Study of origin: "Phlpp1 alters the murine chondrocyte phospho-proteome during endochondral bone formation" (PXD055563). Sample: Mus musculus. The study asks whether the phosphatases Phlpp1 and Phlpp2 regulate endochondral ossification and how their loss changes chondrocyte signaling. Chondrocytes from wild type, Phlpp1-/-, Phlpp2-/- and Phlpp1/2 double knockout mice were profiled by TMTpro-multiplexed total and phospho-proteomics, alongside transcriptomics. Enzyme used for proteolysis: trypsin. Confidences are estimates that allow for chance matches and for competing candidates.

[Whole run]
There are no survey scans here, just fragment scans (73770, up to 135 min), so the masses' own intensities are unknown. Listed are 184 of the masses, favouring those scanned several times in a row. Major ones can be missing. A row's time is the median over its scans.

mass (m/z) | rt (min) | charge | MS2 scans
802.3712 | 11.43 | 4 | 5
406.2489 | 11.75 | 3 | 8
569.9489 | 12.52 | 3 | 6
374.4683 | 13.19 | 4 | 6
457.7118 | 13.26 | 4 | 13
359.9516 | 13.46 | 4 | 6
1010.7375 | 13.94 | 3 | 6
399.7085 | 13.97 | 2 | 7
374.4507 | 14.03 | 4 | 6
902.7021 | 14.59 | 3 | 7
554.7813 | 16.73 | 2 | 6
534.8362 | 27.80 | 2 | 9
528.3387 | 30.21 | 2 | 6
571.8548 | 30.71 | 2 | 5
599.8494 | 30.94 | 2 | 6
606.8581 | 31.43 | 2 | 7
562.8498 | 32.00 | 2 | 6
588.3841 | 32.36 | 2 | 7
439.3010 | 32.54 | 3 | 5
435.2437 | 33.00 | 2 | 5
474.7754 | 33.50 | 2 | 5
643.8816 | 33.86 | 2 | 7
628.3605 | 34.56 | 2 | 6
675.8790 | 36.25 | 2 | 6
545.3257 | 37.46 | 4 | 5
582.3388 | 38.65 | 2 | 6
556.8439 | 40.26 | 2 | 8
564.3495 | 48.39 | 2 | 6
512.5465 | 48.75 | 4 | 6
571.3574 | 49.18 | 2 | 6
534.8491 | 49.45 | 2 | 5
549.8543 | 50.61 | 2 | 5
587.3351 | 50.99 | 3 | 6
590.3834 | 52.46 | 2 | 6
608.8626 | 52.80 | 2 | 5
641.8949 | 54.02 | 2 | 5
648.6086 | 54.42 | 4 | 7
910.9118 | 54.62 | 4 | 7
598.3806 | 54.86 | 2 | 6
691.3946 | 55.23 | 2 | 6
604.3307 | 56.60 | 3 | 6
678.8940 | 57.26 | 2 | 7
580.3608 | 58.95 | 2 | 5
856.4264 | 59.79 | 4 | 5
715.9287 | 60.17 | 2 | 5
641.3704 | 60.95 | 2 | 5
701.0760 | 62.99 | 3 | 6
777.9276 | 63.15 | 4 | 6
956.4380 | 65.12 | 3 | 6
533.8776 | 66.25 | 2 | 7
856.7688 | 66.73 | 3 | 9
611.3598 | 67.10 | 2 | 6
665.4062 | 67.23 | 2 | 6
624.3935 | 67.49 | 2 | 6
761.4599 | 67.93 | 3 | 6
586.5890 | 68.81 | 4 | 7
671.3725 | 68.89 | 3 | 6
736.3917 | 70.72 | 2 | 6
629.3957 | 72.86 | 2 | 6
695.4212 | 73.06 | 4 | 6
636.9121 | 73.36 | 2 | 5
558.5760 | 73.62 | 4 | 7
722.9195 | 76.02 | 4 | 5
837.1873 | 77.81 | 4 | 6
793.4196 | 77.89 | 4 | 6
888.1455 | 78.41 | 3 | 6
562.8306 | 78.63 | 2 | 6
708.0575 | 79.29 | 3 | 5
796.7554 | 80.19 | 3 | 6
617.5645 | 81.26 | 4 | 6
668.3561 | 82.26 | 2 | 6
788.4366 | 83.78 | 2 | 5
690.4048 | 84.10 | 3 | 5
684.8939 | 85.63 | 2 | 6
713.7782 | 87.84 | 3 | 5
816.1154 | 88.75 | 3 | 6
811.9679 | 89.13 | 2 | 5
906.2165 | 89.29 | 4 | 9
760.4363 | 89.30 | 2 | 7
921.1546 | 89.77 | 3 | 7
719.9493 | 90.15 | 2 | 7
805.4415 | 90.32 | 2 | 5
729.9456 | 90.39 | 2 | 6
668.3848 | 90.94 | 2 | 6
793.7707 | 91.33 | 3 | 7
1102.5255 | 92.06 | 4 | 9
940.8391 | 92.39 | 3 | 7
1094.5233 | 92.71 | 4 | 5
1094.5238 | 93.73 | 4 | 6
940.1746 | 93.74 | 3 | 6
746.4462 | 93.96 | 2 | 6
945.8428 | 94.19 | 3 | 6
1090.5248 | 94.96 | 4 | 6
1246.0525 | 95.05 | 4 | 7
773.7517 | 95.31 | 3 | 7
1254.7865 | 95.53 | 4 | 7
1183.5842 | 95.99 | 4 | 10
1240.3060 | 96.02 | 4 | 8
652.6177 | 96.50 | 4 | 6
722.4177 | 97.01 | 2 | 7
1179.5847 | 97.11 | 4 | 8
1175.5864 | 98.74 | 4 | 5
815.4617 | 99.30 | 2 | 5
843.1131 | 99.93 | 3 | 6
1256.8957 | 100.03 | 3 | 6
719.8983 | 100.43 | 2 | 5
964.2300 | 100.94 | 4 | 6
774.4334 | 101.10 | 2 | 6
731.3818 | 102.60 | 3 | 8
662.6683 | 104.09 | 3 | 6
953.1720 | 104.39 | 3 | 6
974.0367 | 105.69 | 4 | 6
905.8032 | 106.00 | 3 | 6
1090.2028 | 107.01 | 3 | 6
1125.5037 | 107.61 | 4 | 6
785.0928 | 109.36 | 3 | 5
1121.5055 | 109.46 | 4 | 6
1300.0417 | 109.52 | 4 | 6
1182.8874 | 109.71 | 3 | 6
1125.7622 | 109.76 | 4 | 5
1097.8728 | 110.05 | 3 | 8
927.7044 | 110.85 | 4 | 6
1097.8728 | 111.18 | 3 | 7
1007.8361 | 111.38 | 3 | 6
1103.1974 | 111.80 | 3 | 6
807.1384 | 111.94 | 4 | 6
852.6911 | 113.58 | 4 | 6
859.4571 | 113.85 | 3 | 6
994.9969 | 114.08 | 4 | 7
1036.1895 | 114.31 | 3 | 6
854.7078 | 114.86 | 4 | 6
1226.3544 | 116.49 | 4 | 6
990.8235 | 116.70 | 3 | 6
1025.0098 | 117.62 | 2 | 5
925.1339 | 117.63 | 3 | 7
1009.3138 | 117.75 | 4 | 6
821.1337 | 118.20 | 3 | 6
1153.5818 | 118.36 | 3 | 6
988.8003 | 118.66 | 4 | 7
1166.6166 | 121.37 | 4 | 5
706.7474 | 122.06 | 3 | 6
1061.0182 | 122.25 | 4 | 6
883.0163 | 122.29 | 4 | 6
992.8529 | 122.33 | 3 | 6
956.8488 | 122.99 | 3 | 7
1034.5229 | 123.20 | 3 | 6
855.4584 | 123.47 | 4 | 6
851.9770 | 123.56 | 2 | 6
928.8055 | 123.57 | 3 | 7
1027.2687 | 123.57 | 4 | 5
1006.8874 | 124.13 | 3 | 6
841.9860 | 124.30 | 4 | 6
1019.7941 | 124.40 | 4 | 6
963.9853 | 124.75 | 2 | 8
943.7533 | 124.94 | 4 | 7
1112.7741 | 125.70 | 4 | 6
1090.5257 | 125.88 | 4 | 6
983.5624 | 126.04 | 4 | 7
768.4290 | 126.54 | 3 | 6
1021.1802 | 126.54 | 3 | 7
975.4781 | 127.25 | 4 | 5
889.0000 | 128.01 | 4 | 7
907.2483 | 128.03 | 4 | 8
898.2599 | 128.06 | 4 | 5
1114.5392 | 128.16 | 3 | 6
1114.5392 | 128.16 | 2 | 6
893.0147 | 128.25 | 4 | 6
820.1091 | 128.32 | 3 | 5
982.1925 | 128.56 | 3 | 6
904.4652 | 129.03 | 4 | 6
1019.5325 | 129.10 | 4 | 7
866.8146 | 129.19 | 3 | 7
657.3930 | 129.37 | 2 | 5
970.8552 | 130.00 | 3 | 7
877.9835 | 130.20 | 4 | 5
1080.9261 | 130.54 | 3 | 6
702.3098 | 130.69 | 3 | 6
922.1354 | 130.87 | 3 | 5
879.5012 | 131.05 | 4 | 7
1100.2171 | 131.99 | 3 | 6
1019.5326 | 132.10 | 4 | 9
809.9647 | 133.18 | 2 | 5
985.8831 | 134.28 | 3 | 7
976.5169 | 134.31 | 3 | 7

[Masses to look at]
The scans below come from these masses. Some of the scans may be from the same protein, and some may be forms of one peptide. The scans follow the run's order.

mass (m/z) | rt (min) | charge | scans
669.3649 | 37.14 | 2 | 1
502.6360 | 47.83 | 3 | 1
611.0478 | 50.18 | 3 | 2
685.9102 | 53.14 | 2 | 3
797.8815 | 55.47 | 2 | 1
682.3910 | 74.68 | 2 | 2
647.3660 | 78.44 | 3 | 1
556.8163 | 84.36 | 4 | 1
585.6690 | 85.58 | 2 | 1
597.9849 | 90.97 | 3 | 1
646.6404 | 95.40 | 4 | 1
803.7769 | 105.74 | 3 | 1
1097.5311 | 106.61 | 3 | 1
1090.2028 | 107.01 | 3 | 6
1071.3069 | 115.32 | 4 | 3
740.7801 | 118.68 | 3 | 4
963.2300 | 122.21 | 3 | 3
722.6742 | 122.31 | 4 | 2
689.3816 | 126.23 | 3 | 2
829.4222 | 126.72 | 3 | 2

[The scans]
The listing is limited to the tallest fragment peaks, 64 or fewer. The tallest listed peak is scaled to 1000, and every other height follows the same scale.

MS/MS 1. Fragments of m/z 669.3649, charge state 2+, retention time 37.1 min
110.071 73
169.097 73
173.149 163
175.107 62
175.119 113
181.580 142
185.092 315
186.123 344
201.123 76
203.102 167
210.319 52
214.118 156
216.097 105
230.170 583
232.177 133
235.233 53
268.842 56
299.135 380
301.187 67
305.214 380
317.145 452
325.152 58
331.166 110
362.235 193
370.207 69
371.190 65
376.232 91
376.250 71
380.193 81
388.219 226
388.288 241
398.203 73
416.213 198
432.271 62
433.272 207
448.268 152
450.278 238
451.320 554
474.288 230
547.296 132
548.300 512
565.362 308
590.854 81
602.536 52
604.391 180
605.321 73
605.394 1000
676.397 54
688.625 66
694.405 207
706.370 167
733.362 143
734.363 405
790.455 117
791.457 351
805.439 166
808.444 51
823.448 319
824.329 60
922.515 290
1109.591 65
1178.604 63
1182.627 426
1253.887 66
Assigned peaks: {"451.320": "y1", "565.362": "y2", "694.405": "y3", "823.448": "y4", "922.515": "y5", "203.102": "b2", "317.145": "b3", "416.213": "b4", "676.397": "y3-H2O", "805.439": "y4-H2O", "185.092": "b2-H2O", "299.135": "b3-H2O", "398.203": "b4-H2O", "175.107": "a2", "388.219": "a4", "305.214": "intact tag"}
Sequence: TTNVVEENK(+304.21) (prob. 0.99)

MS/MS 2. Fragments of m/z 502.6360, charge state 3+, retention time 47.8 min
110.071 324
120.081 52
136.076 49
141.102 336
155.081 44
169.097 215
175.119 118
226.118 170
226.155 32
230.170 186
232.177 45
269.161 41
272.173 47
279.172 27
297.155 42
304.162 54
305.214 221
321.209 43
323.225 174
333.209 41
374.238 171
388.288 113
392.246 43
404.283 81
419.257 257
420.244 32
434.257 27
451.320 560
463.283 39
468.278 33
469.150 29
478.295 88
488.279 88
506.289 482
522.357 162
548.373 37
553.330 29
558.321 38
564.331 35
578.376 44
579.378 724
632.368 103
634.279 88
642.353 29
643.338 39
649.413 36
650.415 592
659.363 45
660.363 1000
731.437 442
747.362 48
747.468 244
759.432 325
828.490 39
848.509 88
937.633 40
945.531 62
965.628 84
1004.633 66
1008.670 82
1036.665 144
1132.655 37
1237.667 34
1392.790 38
Assigned peaks: {"451.320": "y1", "522.357": "y2", "579.378": "y3", "650.415": "y4", "747.468": "y5", "374.238": "y5++", "419.257": "b1", "506.289": "b2", "660.363": "b4", "759.432": "b5", "488.279": "b2-H2O", "642.353": "b4-H2O", "643.338": "b4-NH3", "478.295": "a2", "632.368": "a4", "731.437": "a5", "141.102": "internal-PA-CO", "155.081": "internal-PG", "169.097": "internal-PA", "226.118": "internal-PAG", "297.155": "internal-PAGA", "305.214": "intact tag"}
Sequence: (+304.21)-NSPGVPAGAK(+304.21) (prob. 0.99)

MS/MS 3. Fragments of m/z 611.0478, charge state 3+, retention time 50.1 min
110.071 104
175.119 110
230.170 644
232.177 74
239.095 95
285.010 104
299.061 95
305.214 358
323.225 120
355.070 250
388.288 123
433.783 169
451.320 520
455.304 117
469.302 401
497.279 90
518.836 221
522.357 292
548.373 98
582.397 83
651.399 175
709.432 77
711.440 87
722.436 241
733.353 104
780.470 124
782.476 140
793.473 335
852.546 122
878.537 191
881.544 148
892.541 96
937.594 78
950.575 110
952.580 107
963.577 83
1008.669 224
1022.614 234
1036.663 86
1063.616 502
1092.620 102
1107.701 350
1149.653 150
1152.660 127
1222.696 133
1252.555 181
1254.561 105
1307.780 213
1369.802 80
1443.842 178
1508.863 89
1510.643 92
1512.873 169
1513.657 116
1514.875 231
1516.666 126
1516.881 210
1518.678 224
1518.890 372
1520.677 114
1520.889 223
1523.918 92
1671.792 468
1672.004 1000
Assigned peaks: {"451.320": "y1", "522.357": "y2", "651.399": "y3", "722.436": "y4", "793.473": "y5", "892.541": "y6", "963.577": "y7", "1092.620": "y8", "433.783": "b2++", "937.594": "b3", "469.302": "b3++", "1036.663": "b4", "518.836": "b4++", "1107.701": "b5", "1307.780": "b7", "1008.669": "a4", "305.214": "intact tag"}
Sequence: (+304.21)-K(+304.21)EAVAAEAK(+304.21) via the M+2 peak (prob. 0.99)

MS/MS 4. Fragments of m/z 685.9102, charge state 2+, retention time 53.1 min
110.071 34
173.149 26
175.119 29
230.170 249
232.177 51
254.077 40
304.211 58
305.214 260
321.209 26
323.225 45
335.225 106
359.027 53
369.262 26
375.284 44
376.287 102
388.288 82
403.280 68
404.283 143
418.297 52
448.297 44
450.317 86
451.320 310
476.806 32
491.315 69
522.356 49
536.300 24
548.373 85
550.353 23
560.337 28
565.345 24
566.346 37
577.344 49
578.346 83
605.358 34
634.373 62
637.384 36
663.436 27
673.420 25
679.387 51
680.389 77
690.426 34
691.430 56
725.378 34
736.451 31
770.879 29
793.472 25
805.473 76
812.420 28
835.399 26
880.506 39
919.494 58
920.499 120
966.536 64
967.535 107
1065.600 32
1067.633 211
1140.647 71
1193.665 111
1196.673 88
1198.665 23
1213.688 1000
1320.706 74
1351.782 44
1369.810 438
Assigned peaks: {"451.320": "y1", "566.346": "y2", "680.389": "y3", "793.472": "y4", "880.506": "y5", "967.535": "y6", "404.283": "b1", "491.315": "b2", "578.346": "b3", "691.430": "b4", "805.473": "b5", "920.499": "b6", "560.337": "b3-H2O", "673.420": "b4-H2O", "376.287": "a1", "550.353": "a3", "663.436": "a4", "305.214": "intact tag"}
Sequence: (+304.21)-VSSINDK(+304.21) (prob. 0.99)

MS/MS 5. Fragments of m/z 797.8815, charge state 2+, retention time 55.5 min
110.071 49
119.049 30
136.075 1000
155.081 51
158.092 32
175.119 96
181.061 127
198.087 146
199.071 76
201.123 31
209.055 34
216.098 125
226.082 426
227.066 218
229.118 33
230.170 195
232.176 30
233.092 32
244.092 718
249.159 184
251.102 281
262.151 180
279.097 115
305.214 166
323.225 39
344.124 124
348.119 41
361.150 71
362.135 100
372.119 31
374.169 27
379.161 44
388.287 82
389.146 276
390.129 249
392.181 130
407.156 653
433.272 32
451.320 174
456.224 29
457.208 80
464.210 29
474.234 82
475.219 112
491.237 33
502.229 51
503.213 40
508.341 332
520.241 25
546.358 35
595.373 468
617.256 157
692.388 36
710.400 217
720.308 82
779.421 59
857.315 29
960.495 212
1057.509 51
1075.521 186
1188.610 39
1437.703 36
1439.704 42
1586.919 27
Assigned peaks: {"451.320": "y1", "508.341": "y2", "595.373": "y3", "710.400": "y4", "960.495": "y6", "1075.521": "y7", "1188.610": "y8", "244.092": "b2", "407.156": "b3", "520.241": "b4", "692.388": "y4-H2O", "779.421": "y5-H2O", "1057.509": "y7-H2O", "226.082": "b2-H2O", "227.066": "b2-NH3", "389.146": "b3-H2O", "390.129": "b3-NH3", "502.229": "b4-H2O", "503.213": "b4-NH3", "617.256": "b5-H2O", "216.098": "a2", "379.161": "a3", "201.123": "internal-ID-CO", "229.118": "internal-ID", "233.092": "internal-YS-H2O", "251.102": "internal-YS", "279.097": "internal-DY", "392.181": "internal-DYI", "136.075": "Imm-Y", "305.214": "intact tag"}
Sequence: QDYIDYSDSGK(+304.21) (prob. 0.99)

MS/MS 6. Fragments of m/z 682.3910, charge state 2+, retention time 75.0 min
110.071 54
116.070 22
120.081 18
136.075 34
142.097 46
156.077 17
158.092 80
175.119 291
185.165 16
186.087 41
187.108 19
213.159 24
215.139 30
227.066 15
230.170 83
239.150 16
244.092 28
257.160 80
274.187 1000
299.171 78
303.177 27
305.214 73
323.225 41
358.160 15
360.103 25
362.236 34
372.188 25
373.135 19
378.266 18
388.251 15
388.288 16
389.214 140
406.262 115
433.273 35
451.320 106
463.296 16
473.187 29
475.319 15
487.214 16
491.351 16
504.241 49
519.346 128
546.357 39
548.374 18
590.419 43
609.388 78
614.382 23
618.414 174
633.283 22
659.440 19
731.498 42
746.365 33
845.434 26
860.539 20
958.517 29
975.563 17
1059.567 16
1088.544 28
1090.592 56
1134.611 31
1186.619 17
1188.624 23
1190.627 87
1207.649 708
Assigned peaks: {"175.119": "y1", "274.187": "y2", "389.214": "y3", "504.241": "y4", "633.283": "y5", "746.365": "y6", "845.434": "y7", "958.517": "y8", "406.262": "b1", "519.346": "b2", "618.414": "b3", "731.498": "b4", "860.539": "b5", "975.563": "b6", "1090.592": "b7", "158.092": "y1-NH3", "257.160": "y2-NH3", "372.188": "y3-NH3", "487.214": "y4-NH3", "378.266": "a1", "491.351": "a2", "590.419": "a3", "185.165": "internal-LV-CO", "213.159": "internal-LV", "358.160": "internal-IED", "360.103": "internal-EDD", "473.187": "internal-IEDD", "305.214": "intact tag"}
Sequence: (+304.21)-TLVIEDDVR (prob. 0.99)

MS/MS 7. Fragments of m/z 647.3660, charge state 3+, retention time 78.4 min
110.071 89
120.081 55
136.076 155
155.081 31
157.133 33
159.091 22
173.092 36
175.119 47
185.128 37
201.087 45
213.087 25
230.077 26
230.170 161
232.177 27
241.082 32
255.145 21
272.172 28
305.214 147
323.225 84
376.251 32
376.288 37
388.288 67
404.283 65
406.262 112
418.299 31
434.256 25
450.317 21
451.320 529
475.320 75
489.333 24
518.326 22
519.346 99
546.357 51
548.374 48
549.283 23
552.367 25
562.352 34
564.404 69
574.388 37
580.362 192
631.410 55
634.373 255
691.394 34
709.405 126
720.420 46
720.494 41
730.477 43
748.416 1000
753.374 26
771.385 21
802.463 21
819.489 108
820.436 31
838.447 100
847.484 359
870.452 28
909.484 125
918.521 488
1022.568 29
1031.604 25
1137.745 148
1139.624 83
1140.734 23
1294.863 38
Assigned peaks: {"451.320": "y1", "580.362": "y2", "709.405": "y3", "838.447": "y4", "909.484": "y5", "1022.568": "y6", "406.262": "b1", "519.346": "b2", "634.373": "b3", "748.416": "b4", "847.484": "b5", "918.521": "b6", "1031.604": "b7", "562.352": "y2-H2O", "691.394": "y3-H2O", "820.436": "y4-H2O", "720.420": "a4", "819.489": "a5", "157.133": "internal-AI-CO", "173.092": "internal-AE-CO", "185.128": "internal-AI", "201.087": "internal-AE", "230.077": "internal-DN", "305.214": "intact tag"}
Sequence: (+304.21)-TLDNVAIAEEEK(+304.21) (prob. 0.99)

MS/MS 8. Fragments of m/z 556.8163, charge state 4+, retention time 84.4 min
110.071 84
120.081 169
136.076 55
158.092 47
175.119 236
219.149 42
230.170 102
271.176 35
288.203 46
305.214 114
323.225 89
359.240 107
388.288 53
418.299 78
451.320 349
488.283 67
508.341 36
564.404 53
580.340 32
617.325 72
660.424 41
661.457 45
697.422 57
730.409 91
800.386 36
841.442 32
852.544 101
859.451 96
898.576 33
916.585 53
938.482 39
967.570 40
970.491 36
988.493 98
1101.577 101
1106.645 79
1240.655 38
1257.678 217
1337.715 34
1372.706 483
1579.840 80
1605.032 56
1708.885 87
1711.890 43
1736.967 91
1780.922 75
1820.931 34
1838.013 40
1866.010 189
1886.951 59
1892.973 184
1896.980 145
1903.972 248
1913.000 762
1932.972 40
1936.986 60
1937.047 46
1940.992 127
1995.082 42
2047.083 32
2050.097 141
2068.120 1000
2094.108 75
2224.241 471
Assigned peaks: {"175.119": "y1", "288.203": "y2", "359.240": "y3", "488.283": "y4", "617.325": "y5", "730.409": "y6", "859.451": "y7", "988.493": "y8", "1101.577": "y9", "1257.678": "y10", "1372.706": "y11", "852.544": "b2", "967.570": "b3", "1736.967": "b9", "1866.010": "b10", "1937.047": "b11", "158.092": "y1-NH3", "271.176": "y2-NH3", "841.442": "y7-H2O", "970.491": "y8-H2O", "1240.655": "y10-NH3", "1106.645": "b4-NH3", "1838.013": "a10", "2224.241": "p", "305.214": "intact tag"}
Sequence: (+304.21)-K(+304.21)DDRIEELEEALR (prob. 0.99)

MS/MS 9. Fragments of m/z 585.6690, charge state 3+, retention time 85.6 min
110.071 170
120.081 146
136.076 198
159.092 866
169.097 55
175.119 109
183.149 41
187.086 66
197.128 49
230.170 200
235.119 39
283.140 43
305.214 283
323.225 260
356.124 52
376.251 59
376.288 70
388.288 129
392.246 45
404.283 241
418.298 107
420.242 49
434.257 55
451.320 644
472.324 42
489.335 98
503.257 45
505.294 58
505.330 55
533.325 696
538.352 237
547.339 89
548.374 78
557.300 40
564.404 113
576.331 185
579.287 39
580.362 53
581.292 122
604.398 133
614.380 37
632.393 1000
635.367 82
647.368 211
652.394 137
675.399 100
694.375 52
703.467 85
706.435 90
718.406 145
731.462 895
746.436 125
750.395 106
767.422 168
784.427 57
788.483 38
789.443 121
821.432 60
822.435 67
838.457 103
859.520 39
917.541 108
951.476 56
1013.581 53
Assigned peaks: {"451.320": "y1", "538.352": "y2", "652.394": "y3", "767.422": "y4", "838.457": "y5", "404.283": "b1", "533.325": "b2", "632.393": "b3", "731.462": "b4", "917.541": "b5", "635.367": "y3-NH3", "750.395": "y4-NH3", "821.432": "y5-NH3", "614.380": "b3-H2O", "376.288": "a1", "505.330": "a2", "604.398": "a3", "703.467": "a4", "159.092": "Imm-W", "305.214": "intact tag"}
Sequence: (+304.21)-VEVVWADNSK(+304.21) (prob. 0.99)

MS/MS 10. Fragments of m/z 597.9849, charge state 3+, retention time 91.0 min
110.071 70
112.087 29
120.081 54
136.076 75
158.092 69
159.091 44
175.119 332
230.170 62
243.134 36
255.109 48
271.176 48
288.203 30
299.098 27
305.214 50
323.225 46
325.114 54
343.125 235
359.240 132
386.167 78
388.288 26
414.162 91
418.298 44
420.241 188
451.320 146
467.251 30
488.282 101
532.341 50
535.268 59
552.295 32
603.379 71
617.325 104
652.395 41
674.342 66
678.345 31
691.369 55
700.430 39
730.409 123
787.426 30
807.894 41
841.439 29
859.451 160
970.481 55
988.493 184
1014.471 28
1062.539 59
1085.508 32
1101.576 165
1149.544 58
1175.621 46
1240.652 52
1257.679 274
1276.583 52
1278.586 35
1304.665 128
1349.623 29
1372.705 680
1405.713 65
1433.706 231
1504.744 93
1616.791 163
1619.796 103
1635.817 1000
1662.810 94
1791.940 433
Relative to scan 8, the neutral mass is about 432.30 Da lighter. Recurring here: scan 8's y4, y5, y6, y7, y8, y9, y10 and y11. Shifted by that mass: scan 8's b2 to 420.241 (b1 here), b3 to 535.268 (b2 here), b9 to 1304.665 (b8 here), b10 to 1433.706 (b9 here), b11 to 1504.744 (b10 here).
Assigned peaks: {"175.119": "y1", "288.203": "y2", "359.240": "y3", "488.282": "y4", "617.325": "y5", "730.409": "y6", "859.451": "y7", "988.493": "y8", "1101.576": "y9", "1257.679": "y10", "1372.705": "y11", "420.241": "b1", "535.268": "b2", "691.369": "b3", "467.251": "b5++", "1062.539": "b6", "1175.621": "b7", "1304.665": "b8", "1433.706": "b9", "1504.744": "b10", "158.092": "y1-NH3", "271.176": "y2-NH3", "841.439": "y7-H2O", "970.481": "y8-H2O", "1240.652": "y10-NH3", "678.345": "y11-NH3++", "674.342": "b3-NH3", "787.426": "b4-NH3", "1405.713": "a9", "1791.940": "p", "243.134": "internal-IE", "112.087": "Imm-R-NH3", "305.214": "intact tag"}
Sequence: (+304.21)-DDRIEELEEALR (prob. 0.99)

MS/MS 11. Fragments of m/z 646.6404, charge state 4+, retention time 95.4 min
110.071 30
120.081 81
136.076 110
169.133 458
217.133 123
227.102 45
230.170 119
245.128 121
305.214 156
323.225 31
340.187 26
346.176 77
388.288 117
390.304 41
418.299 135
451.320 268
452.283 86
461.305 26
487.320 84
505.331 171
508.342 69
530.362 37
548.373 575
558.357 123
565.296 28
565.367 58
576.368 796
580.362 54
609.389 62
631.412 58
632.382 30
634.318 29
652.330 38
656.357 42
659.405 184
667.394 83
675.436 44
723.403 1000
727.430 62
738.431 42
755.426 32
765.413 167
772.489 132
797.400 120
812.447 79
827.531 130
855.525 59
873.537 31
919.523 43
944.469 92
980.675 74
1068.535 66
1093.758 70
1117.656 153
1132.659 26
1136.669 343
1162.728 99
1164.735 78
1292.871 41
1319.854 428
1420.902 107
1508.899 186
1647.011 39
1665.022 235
Assigned peaks: {"451.320": "y1", "548.373": "y2", "980.675": "y3", "1093.758": "y4", "1319.854": "y6", "1420.902": "y7", "1665.022": "y9", "418.299": "b1", "505.331": "b2", "576.368": "b3", "723.403": "b4", "919.523": "b6", "530.362": "y2-H2O", "1647.011": "y9-H2O", "873.537": "y10-H2O++", "487.320": "b2-H2O", "558.357": "b3-H2O", "659.405": "b4-CH4SO", "855.525": "b6-CH4SO", "390.304": "a1", "217.133": "internal-PF-CO", "227.102": "internal-PE", "245.128": "internal-PF", "340.187": "internal-PEL", "346.176": "internal-PFT", "675.436": "internal-ELK(+304.21)", "772.489": "internal-PELK(+304.21)", "120.081": "Imm-F", "305.214": "intact tag"}
Sequence: (+304.21)-LSAM(+15.99)PVPFTPELK(+304.21)PK(+304.21) (prob. 0.99)

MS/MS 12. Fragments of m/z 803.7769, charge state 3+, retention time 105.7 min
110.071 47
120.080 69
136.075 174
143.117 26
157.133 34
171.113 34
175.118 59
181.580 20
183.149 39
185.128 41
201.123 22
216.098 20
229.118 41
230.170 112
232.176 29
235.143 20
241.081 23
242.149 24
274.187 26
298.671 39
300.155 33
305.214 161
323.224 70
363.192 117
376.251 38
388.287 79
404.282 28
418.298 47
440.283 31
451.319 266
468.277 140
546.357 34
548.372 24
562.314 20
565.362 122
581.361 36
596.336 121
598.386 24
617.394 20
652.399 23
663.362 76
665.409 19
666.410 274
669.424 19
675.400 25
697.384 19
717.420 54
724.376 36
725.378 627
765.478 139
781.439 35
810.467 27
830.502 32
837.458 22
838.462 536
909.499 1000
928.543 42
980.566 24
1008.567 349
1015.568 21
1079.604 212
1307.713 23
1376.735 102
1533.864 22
Assigned peaks: {"451.319": "y1", "565.362": "y2", "666.410": "y3", "765.478": "y4", "928.543": "y5", "1015.568": "y6", "562.314": "y13+++", "468.277": "b1", "596.336": "b2", "725.378": "b3", "838.462": "b4", "909.499": "b5", "1008.567": "b6", "1079.604": "b7", "1307.713": "b9", "1376.735": "b10-H2O", "440.283": "a1", "697.384": "a3", "810.467": "a4", "980.566": "a6", "143.117": "internal-AV-CO", "157.133": "internal-LA-CO", "171.113": "internal-AV", "185.128": "internal-LA", "201.123": "internal-VT", "216.098": "internal-TN", "229.118": "internal-LD", "242.149": "internal-AVA", "300.155": "internal-ALD", "136.075": "Imm-Y", "305.214": "intact tag"}
Sequence: (+304.21)-YQELAVALDSSYVTNK(+304.21) (prob. 0.99)

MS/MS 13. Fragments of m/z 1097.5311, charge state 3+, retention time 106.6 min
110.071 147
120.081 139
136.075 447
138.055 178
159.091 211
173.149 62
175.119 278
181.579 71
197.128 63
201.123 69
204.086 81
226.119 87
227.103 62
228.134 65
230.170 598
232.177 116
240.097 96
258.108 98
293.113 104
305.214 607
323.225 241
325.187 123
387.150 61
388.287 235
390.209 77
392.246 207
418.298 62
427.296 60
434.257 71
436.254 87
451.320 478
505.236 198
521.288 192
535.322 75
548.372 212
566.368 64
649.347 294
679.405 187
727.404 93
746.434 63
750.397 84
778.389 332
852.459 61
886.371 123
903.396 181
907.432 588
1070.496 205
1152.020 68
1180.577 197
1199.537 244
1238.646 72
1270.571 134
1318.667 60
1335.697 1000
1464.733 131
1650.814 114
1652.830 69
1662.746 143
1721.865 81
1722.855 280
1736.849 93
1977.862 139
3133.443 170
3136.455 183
Assigned peaks: {"451.320": "y1", "679.405": "y3", "1464.733": "y9", "1650.814": "y10", "1721.865": "y11", "392.246": "b1", "521.288": "b2", "649.347": "b3", "778.389": "b4", "907.432": "b5", "1070.496": "b6", "1199.537": "b7", "1270.571": "b8", "1977.862": "b14", "750.397": "a4", "240.097": "internal-AEG-H2O", "258.108": "internal-AEG", "325.187": "internal-PVQ", "387.150": "internal-EQE", "120.081": "Imm-F", "136.075": "Imm-Y", "159.091": "Imm-W", "305.214": "intact tag"}
Sequence: (+304.21)-SEQEEYEAEGIAWEPVQYFNNK(+304.21) and a sodium ion in place of a proton (+21.982 Da), position not fixed by the fragments (prob. 0.90)

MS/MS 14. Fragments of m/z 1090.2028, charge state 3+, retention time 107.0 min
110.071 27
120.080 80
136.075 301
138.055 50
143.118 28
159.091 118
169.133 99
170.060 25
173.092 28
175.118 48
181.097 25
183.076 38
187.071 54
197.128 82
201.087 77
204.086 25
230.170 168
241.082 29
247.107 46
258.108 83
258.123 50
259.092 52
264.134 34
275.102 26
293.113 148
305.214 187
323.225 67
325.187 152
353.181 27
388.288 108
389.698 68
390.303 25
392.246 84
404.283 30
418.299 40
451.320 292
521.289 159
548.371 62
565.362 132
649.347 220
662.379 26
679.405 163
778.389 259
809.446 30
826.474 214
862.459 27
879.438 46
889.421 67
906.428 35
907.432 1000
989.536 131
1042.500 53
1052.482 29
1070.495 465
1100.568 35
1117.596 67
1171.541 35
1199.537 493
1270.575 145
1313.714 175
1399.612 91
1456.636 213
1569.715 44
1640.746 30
Compared with scan 13, the neutral mass is about 21.98 Da lighter. The peaks in common include scan 13's b3, b4, b5, b6, b7, b8, y1 and y3.
Assigned peaks: {"451.320": "y1", "565.362": "y2", "679.405": "y3", "826.474": "y4", "989.536": "y5", "1117.596": "y6", "1313.714": "y8", "392.246": "b1", "521.289": "b2", "649.347": "b3", "778.389": "b4", "907.432": "b5", "1070.495": "b6", "1199.537": "b7", "1270.575": "b8", "1399.612": "b9", "1456.636": "b10", "1569.715": "b11", "1640.746": "b12", "662.379": "y3-NH3", "809.446": "y4-NH3", "1100.568": "y6-NH3", "889.421": "b5-H2O", "1052.482": "b6-H2O", "879.438": "a5", "1042.500": "a6", "1171.541": "a7", "169.133": "internal-PV-CO", "173.092": "internal-EA-CO", "183.076": "internal-EA-H2O", "187.071": "internal-EG", "197.128": "internal-PV", "201.087": "internal-EA", "241.082": "internal-EE-H2O", "258.108": "internal-EQ", "258.123": "internal-AW", "259.092": "internal-EE", "275.102": "internal-EY-H2O", "293.113": "internal-EY", "325.187": "internal-PVQ", "120.080": "Imm-F", "136.075": "Imm-Y", "159.091": "Imm-W", "305.214": "intact tag"}
Sequence: (+304.21)-SEQEEYEAEGIAWEPVQYFNNK(+304.21) (prob. 0.99)

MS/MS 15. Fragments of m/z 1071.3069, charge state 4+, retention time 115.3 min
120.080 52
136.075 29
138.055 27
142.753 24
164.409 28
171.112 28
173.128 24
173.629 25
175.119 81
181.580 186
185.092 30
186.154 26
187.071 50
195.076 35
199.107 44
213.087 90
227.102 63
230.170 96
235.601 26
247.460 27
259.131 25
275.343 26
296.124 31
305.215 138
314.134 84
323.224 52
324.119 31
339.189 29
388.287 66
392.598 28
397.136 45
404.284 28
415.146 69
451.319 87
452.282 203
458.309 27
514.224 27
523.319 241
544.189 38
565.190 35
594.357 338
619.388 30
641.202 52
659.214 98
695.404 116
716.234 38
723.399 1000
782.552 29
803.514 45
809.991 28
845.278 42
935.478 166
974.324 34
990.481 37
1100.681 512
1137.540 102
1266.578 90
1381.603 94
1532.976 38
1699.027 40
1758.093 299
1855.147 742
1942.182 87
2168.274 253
Assigned peaks: {"175.119": "y1", "458.309": "y4", "803.514": "y7", "1100.681": "y10", "1532.976": "y11", "1758.093": "y13", "1855.147": "y14", "1942.182": "y15", "2168.274": "y17", "452.282": "b1", "523.319": "b2", "594.357": "b3", "723.399": "b4", "935.478": "b6", "1137.540": "b8", "1266.578": "b9", "1381.603": "b10", "695.404": "a4", "171.112": "internal-VA", "185.092": "internal-SP", "187.071": "internal-GE", "199.107": "internal-PT", "213.087": "internal-PD", "227.102": "internal-EP", "296.124": "internal-PES-H2O", "314.134": "internal-PES", "415.146": "internal-PDSD", "544.189": "internal-PDSDE", "659.214": "internal-PDSDED", "120.080": "Imm-F", "305.215": "intact tag"}
Sequence: (+304.21)-FAAEPDSDEDGEETVAFPESPPQK(+304.21)PTVFVVVLAR (prob. 0.99)

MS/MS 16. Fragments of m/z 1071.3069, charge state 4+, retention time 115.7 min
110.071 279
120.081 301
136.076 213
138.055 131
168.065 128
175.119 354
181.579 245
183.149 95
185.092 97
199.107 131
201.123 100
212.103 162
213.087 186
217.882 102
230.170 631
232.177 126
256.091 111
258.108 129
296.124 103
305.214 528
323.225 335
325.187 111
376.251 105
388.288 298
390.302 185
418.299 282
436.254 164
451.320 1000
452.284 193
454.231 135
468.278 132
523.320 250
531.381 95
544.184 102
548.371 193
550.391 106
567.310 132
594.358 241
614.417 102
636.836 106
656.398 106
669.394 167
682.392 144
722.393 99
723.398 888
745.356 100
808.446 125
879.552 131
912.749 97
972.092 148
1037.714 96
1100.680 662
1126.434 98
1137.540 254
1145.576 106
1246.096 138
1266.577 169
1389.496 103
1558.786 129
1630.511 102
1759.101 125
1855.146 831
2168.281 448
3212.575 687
Same precursor as scan 15 and at about the same time. The peaks in common include scan 15's b3, b4, b8, b9, y1, y10, y14 and y17.
Assigned peaks: {"175.119": "y1", "1100.680": "y10", "879.552": "y13++", "1855.146": "y14", "2168.281": "y17", "452.284": "b1", "523.320": "b2", "594.358": "b3", "723.398": "b4", "1137.540": "b8", "1266.577": "b9", "120.081": "Imm-F", "305.214": "intact tag"}
Sequence: (+304.21)-FAAEPDSDEDGEETVAFPESPPQK(+304.21)PTVFVVVLAR (prob. 0.90)

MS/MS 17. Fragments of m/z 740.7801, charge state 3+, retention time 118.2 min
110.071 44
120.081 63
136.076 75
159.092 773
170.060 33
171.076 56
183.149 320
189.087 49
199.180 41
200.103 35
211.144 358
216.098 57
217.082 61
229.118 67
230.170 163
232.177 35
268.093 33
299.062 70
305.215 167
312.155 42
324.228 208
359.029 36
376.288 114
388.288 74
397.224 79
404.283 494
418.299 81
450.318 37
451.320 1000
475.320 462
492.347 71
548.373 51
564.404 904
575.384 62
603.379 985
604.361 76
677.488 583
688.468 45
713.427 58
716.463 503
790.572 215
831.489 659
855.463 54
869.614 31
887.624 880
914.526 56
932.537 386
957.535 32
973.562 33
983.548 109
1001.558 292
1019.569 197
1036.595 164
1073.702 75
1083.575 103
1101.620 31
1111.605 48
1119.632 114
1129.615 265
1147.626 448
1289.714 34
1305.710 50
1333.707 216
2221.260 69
Assigned peaks: {"451.320": "y1", "564.404": "y2", "677.488": "y3", "790.572": "y4", "887.624": "y5", "1073.702": "y6", "404.283": "b1", "475.320": "b2", "603.379": "b3", "716.463": "b4", "831.489": "b5", "932.537": "b6", "1019.569": "b7", "1147.626": "b8", "1333.707": "b9", "914.526": "b6-H2O", "1001.558": "b7-H2O", "1129.615": "b8-H2O", "376.288": "a1", "575.384": "a3", "688.468": "a4", "1119.632": "a8", "1305.710": "a9", "171.076": "internal-TS-H2O", "183.149": "internal-PL-CO", "189.087": "internal-TS", "200.103": "internal-AQ", "211.144": "internal-PL", "216.098": "internal-SQ", "217.082": "internal-DT", "229.118": "internal-LD", "324.228": "internal-PLL", "397.224": "internal-WPL", "159.092": "Imm-W", "305.215": "intact tag"}
Sequence: (+304.21)-VAQLDTSQWPLLLK(+304.21) (prob. 0.99)

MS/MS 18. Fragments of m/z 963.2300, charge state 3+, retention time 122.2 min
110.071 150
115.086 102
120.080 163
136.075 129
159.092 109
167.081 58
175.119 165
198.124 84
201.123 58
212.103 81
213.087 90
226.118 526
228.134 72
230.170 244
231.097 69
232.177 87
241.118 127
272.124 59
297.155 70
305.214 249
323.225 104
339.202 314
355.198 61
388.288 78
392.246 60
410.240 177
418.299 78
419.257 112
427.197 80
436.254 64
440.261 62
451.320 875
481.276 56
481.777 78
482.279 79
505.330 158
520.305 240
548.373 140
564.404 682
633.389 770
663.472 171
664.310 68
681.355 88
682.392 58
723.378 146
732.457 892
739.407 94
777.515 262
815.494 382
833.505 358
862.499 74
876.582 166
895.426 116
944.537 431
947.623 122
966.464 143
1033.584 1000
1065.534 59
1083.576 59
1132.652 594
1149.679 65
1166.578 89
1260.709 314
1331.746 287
Assigned peaks: {"451.320": "y1", "564.404": "y2", "663.472": "y3", "777.515": "y4", "876.582": "y5", "947.623": "y6", "419.257": "b1", "520.305": "b2", "633.389": "b3", "732.457": "b4", "833.505": "b5", "1033.584": "b7", "1132.652": "b8", "1260.709": "b9", "1331.746": "b10", "815.494": "b5-H2O", "944.537": "b6-H2O", "198.124": "internal-PQ-CO", "201.123": "internal-VT", "213.087": "internal-TE-H2O", "226.118": "internal-PQ", "228.134": "internal-VQ", "231.097": "internal-TE", "272.124": "internal-AAE", "297.155": "internal-QAP", "339.202": "internal-PQL", "410.240": "internal-APQL", "481.276": "internal-PQLAA", "305.214": "intact tag"}
Sequence: (+304.21)-NTLVTEAVQAPQLAAEAVNVIK(+304.21) (prob. 0.99)

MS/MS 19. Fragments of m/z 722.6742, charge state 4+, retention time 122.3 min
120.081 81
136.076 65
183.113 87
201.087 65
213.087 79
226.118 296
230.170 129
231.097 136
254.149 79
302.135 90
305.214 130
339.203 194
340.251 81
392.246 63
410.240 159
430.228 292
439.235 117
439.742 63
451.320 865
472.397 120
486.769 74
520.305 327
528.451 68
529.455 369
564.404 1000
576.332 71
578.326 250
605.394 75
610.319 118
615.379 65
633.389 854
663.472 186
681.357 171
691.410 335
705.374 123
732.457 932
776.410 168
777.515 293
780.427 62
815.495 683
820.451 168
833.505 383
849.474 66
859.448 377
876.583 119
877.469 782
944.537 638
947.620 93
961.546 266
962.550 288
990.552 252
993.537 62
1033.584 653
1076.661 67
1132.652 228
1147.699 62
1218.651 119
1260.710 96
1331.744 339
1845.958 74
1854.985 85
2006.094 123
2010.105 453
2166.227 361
Same neutral mass as scan 18, in a different charge state and at about the same time. Recurring here: that scan's b9, b10, y1, y2, y3, y4, y5 and y6.
Assigned peaks: {"451.320": "y1", "564.404": "y2", "663.472": "y3", "777.515": "y4", "876.583": "y5", "947.620": "y6", "1076.661": "y7", "1147.699": "y8", "520.305": "b2", "633.389": "b3", "732.457": "b4", "833.505": "b5", "962.550": "b6", "1033.584": "b7", "1132.652": "b8", "1260.710": "b9", "1331.744": "b10", "615.379": "b3-H2O", "815.495": "b5-H2O", "944.537": "b6-H2O", "605.394": "a3", "201.087": "internal-EA", "213.087": "internal-TE-H2O", "226.118": "internal-PQ", "231.097": "internal-TE", "302.135": "internal-TEA", "339.203": "internal-PQL", "410.240": "internal-APQL", "610.319": "internal-PQLAAE", "305.214": "intact tag"}
Sequence: (+304.21)-NTLVTEAVQAPQLAAEAVNVIK(+304.21) (prob. 0.99)

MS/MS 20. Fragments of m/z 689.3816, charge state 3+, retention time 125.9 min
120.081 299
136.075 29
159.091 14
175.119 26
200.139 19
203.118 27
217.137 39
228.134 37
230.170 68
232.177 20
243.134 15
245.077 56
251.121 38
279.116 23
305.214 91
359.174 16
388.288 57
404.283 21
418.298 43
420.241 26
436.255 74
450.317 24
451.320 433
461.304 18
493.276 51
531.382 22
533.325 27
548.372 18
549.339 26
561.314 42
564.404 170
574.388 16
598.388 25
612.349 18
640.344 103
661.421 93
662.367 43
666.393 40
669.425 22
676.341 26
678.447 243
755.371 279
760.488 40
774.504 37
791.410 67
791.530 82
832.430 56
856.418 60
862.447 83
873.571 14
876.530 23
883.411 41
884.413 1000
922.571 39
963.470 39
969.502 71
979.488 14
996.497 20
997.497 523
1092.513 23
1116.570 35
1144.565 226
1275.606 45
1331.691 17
Assigned peaks: {"451.320": "y1", "564.404": "y2", "678.447": "y3", "791.530": "y4", "922.571": "y5", "436.255": "b1", "493.276": "b2", "640.344": "b3", "755.371": "b4", "884.413": "b5", "997.497": "b6", "1144.565": "b7", "1275.606": "b8", "661.421": "y3-NH3", "774.504": "y4-NH3", "979.488": "b6-H2O", "612.349": "a3", "856.418": "a5", "969.502": "a6", "1116.570": "a7", "200.139": "internal-IN-CO", "228.134": "internal-IN", "243.134": "internal-EI", "245.077": "internal-DE", "251.121": "internal-FM-CO", "279.116": "internal-FM", "359.174": "internal-MIN", "120.081": "Imm-F", "305.214": "intact tag"}
Sequence: (+304.21)-MGFDEIFMINLK(+304.21) (prob. 0.99)
Looks chimeric with: (+304.21)-DLEEALEMGVDWSLR, 3+, precursor 689.68. Ions: y1 175.119, b2 533.325, y4 561.314, b3 662.367, y5 676.341, b4 791.410, y7 832.430, b5 862.447, y8 963.470, y9 1092.513

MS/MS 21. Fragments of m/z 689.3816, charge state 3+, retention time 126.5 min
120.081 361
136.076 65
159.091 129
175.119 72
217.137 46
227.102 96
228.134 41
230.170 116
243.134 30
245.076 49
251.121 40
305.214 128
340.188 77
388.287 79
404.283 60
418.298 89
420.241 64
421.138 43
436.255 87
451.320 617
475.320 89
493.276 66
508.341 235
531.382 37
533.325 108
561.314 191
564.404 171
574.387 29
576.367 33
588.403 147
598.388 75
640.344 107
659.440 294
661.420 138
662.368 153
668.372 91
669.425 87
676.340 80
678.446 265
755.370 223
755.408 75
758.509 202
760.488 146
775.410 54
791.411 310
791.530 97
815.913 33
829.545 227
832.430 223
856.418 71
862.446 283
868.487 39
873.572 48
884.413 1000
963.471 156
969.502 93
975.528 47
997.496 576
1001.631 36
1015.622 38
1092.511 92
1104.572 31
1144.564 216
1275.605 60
Same precursor as scan 20. Recurring here: that scan's b5, b6, b7, b8, y1, y2, y3 and y4.
Assigned peaks: {"451.320": "y1", "564.404": "y2", "678.446": "y3", "791.530": "y4", "436.255": "b1", "493.276": "b2", "640.344": "b3", "755.370": "b4", "884.413": "b5", "997.496": "b6", "1144.564": "b7", "1275.605": "b8", "661.420": "y3-NH3", "856.418": "a5", "969.502": "a6", "228.134": "internal-IN", "243.134": "internal-EI", "245.076": "internal-DE", "120.081": "Imm-F", "305.214": "intact tag"}
Sequence: (+304.21)-MGFDEIFMINLK(+304.21) (prob. 0.99)

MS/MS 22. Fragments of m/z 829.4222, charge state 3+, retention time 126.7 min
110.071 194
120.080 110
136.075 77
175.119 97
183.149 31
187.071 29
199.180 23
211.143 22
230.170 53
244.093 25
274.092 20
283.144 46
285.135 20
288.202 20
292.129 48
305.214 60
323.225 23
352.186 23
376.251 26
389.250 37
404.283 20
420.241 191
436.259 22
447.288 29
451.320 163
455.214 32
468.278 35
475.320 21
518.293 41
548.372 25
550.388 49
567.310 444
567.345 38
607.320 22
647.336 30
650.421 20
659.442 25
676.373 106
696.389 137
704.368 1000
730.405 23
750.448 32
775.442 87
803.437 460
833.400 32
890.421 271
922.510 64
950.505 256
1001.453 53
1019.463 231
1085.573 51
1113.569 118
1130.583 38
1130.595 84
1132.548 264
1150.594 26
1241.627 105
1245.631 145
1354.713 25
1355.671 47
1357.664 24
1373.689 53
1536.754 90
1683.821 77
Assigned peaks: {"175.119": "y1", "288.202": "y2", "389.250": "y3", "518.293": "y4", "647.336": "y5", "833.400": "y7", "890.421": "y8", "1019.463": "y9", "1132.548": "y10", "1245.631": "y11", "1373.689": "y12", "1536.754": "y13", "1683.821": "y14", "420.241": "b1", "567.310": "b2", "704.368": "b3", "803.437": "b4", "950.505": "b5", "1113.569": "b6", "1241.627": "b7", "1354.713": "b8", "1001.453": "y9-H2O", "1355.671": "y12-H2O", "676.373": "a3", "775.442": "a4", "922.510": "a5", "1085.573": "a6", "187.071": "internal-EG", "244.093": "internal-EGG", "285.135": "internal-FH", "292.129": "internal-YQ", "110.071": "Imm-H", "120.080": "Imm-F", "136.075": "Imm-Y", "305.214": "intact tag"}
Sequence: (+304.21)-N(+0.98)FHVFYQLLEGGEEETLR (prob. 0.99)

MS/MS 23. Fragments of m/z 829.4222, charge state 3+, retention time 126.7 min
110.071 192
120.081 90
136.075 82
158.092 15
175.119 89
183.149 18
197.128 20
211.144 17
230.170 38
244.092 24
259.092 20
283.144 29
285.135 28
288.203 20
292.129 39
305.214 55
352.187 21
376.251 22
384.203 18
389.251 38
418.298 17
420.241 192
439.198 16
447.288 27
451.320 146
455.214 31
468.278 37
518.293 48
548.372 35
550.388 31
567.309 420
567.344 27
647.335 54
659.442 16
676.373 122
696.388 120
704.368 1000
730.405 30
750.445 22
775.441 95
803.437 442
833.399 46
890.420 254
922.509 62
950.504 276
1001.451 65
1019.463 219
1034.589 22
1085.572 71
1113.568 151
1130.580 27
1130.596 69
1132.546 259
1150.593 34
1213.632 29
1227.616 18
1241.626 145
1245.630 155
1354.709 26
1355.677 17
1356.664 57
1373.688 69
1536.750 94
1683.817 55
Same precursor as scan 22 and at about the same time. The peaks in common include that scan's y7, y8, y9, y10, y11, y12, y13 and y14.
Assigned peaks: {"175.119": "y1", "288.203": "y2", "389.251": "y3", "518.293": "y4", "647.335": "y5", "833.399": "y7", "890.420": "y8", "1019.463": "y9", "1132.546": "y10", "1245.630": "y11", "1373.688": "y12", "1536.750": "y13", "1683.817": "y14", "420.241": "b1", "567.309": "b2", "704.368": "b3", "803.437": "b4", "950.504": "b5", "1113.568": "b6", "1241.626": "b7", "1354.709": "b8", "158.092": "y1-NH3", "1001.451": "y9-H2O", "1227.616": "y11-H2O", "1355.677": "y12-H2O", "1356.664": "y12-NH3", "676.373": "a3", "775.441": "a4", "922.509": "a5", "1085.572": "a6", "1213.632": "a7", "244.092": "internal-EGG", "259.092": "internal-EE", "285.135": "internal-FH", "292.129": "internal-YQ", "384.203": "internal-FHV", "439.198": "internal-FYQ", "110.071": "Imm-H", "120.081": "Imm-F", "136.075": "Imm-Y", "305.214": "intact tag"}
Sequence: (+304.21)-N(+0.98)FHVFYQLLEGGEEETLR (prob. 0.99)

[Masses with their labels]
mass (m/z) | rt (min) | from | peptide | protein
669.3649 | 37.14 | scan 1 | TTNVVEENK(+304.21) | Hmgn5
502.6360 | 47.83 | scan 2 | (+304.21)-NSPGVPAGAK(+304.21) | Golga2
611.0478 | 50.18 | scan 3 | (+304.21)-K(+304.21)EAVAAEAK(+304.21) via the M+2 peak | Hmgn5
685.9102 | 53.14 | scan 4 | (+304.21)-VSSINDK(+304.21) | Myo1c
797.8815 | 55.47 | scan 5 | QDYIDYSDSGK(+304.21) | Dkc1
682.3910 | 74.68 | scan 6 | (+304.21)-TLVIEDDVR | Colgalt2
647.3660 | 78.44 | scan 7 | (+304.21)-TLDNVAIAEEEK(+304.21) | Ube2o
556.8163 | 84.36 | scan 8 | (+304.21)-K(+304.21)DDRIEELEEALR | Erc1
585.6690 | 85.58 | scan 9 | (+304.21)-VEVVWADNSK(+304.21) | Ube2o
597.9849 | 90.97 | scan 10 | (+304.21)-DDRIEELEEALR | Erc1
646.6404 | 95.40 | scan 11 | (+304.21)-LSAM(+15.99)PVPFTPELK(+304.21)PK(+304.21) | Hmgn5
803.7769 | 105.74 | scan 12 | (+304.21)-YQELAVALDSSYVTNK(+304.21) | Golga2
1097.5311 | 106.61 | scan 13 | (+304.21)-SEQEEYEAEGIAWEPVQYFNNK(+304.21) and a sodium ion in place of a proton (+21.982 Da), position not fixed by the fragments | Myo1c
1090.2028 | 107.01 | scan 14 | (+304.21)-SEQEEYEAEGIAWEPVQYFNNK(+304.21) | Myo1c
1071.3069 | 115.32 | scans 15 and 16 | (+304.21)-FAAEPDSDEDGEETVAFPESPPQK(+304.21)PTVFVVVLAR | Colgalt2
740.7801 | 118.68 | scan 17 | (+304.21)-VAQLDTSQWPLLLK(+304.21) | Dkc1
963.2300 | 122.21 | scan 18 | (+304.21)-NTLVTEAVQAPQLAAEAVNVIK(+304.21) | Dkc1
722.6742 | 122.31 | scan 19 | (+304.21)-NTLVTEAVQAPQLAAEAVNVIK(+304.21) | Dkc1
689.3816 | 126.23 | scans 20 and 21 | (+304.21)-MGFDEIFMINLK(+304.21) | Colgalt2
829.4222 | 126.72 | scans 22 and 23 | (+304.21)-N(+0.98)FHVFYQLLEGGEEETLR | Myo1c

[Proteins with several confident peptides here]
- Scans 1, 3 and 11: 3 peptides of High mobility group nucleosome-binding domain-containing protein 5 (Hmgn5, Q9JL35). These scans cover residues 21-35, 45-53 and 113-121 of its 406 residues.
- Scans 2 and 12: 2 peptides of Golgin subfamily A member 2 (Golga2, Q921M4). These scans cover residues 36-45 and 159-174 of its 999 residues.
- Scans 4, 13, 14, 22 and 23: 3 peptides of Unconventional myosin-Ic (Myo1c, Q9WTI7). These scans cover residues 236-253, 275-281 and 456-477 of its 1063 residues.
- Scans 5, 17, 18 and 19: 3 peptides of H/ACA ribonucleoprotein complex subunit DKC1 (Dkc1, Q9ESX5). These scans cover residues 44-57 and 414-446 of its 509 residues.
- Scans 6, 15, 16, 20 and 21: 3 peptides of Procollagen galactosyltransferase 2 (Colgalt2, Q6NVG7). These scans cover residues 28-61, 338-349 and 431-439 of its 625 residues.
- Scans 7 and 9: 2 peptides of (E3-independent) E2 ubiquitin-conjugating enzyme UBE2O (Ube2o, Q6ZPJ3). These scans cover residues 685-694 and 864-875 of its 1288 residues.
- Scans 8 and 10: 2 peptides of ELKS/Rab6-interacting/CAST family member 1 (Erc1, Q99MI1). These scans cover residues 839-851 of its 1120 residues.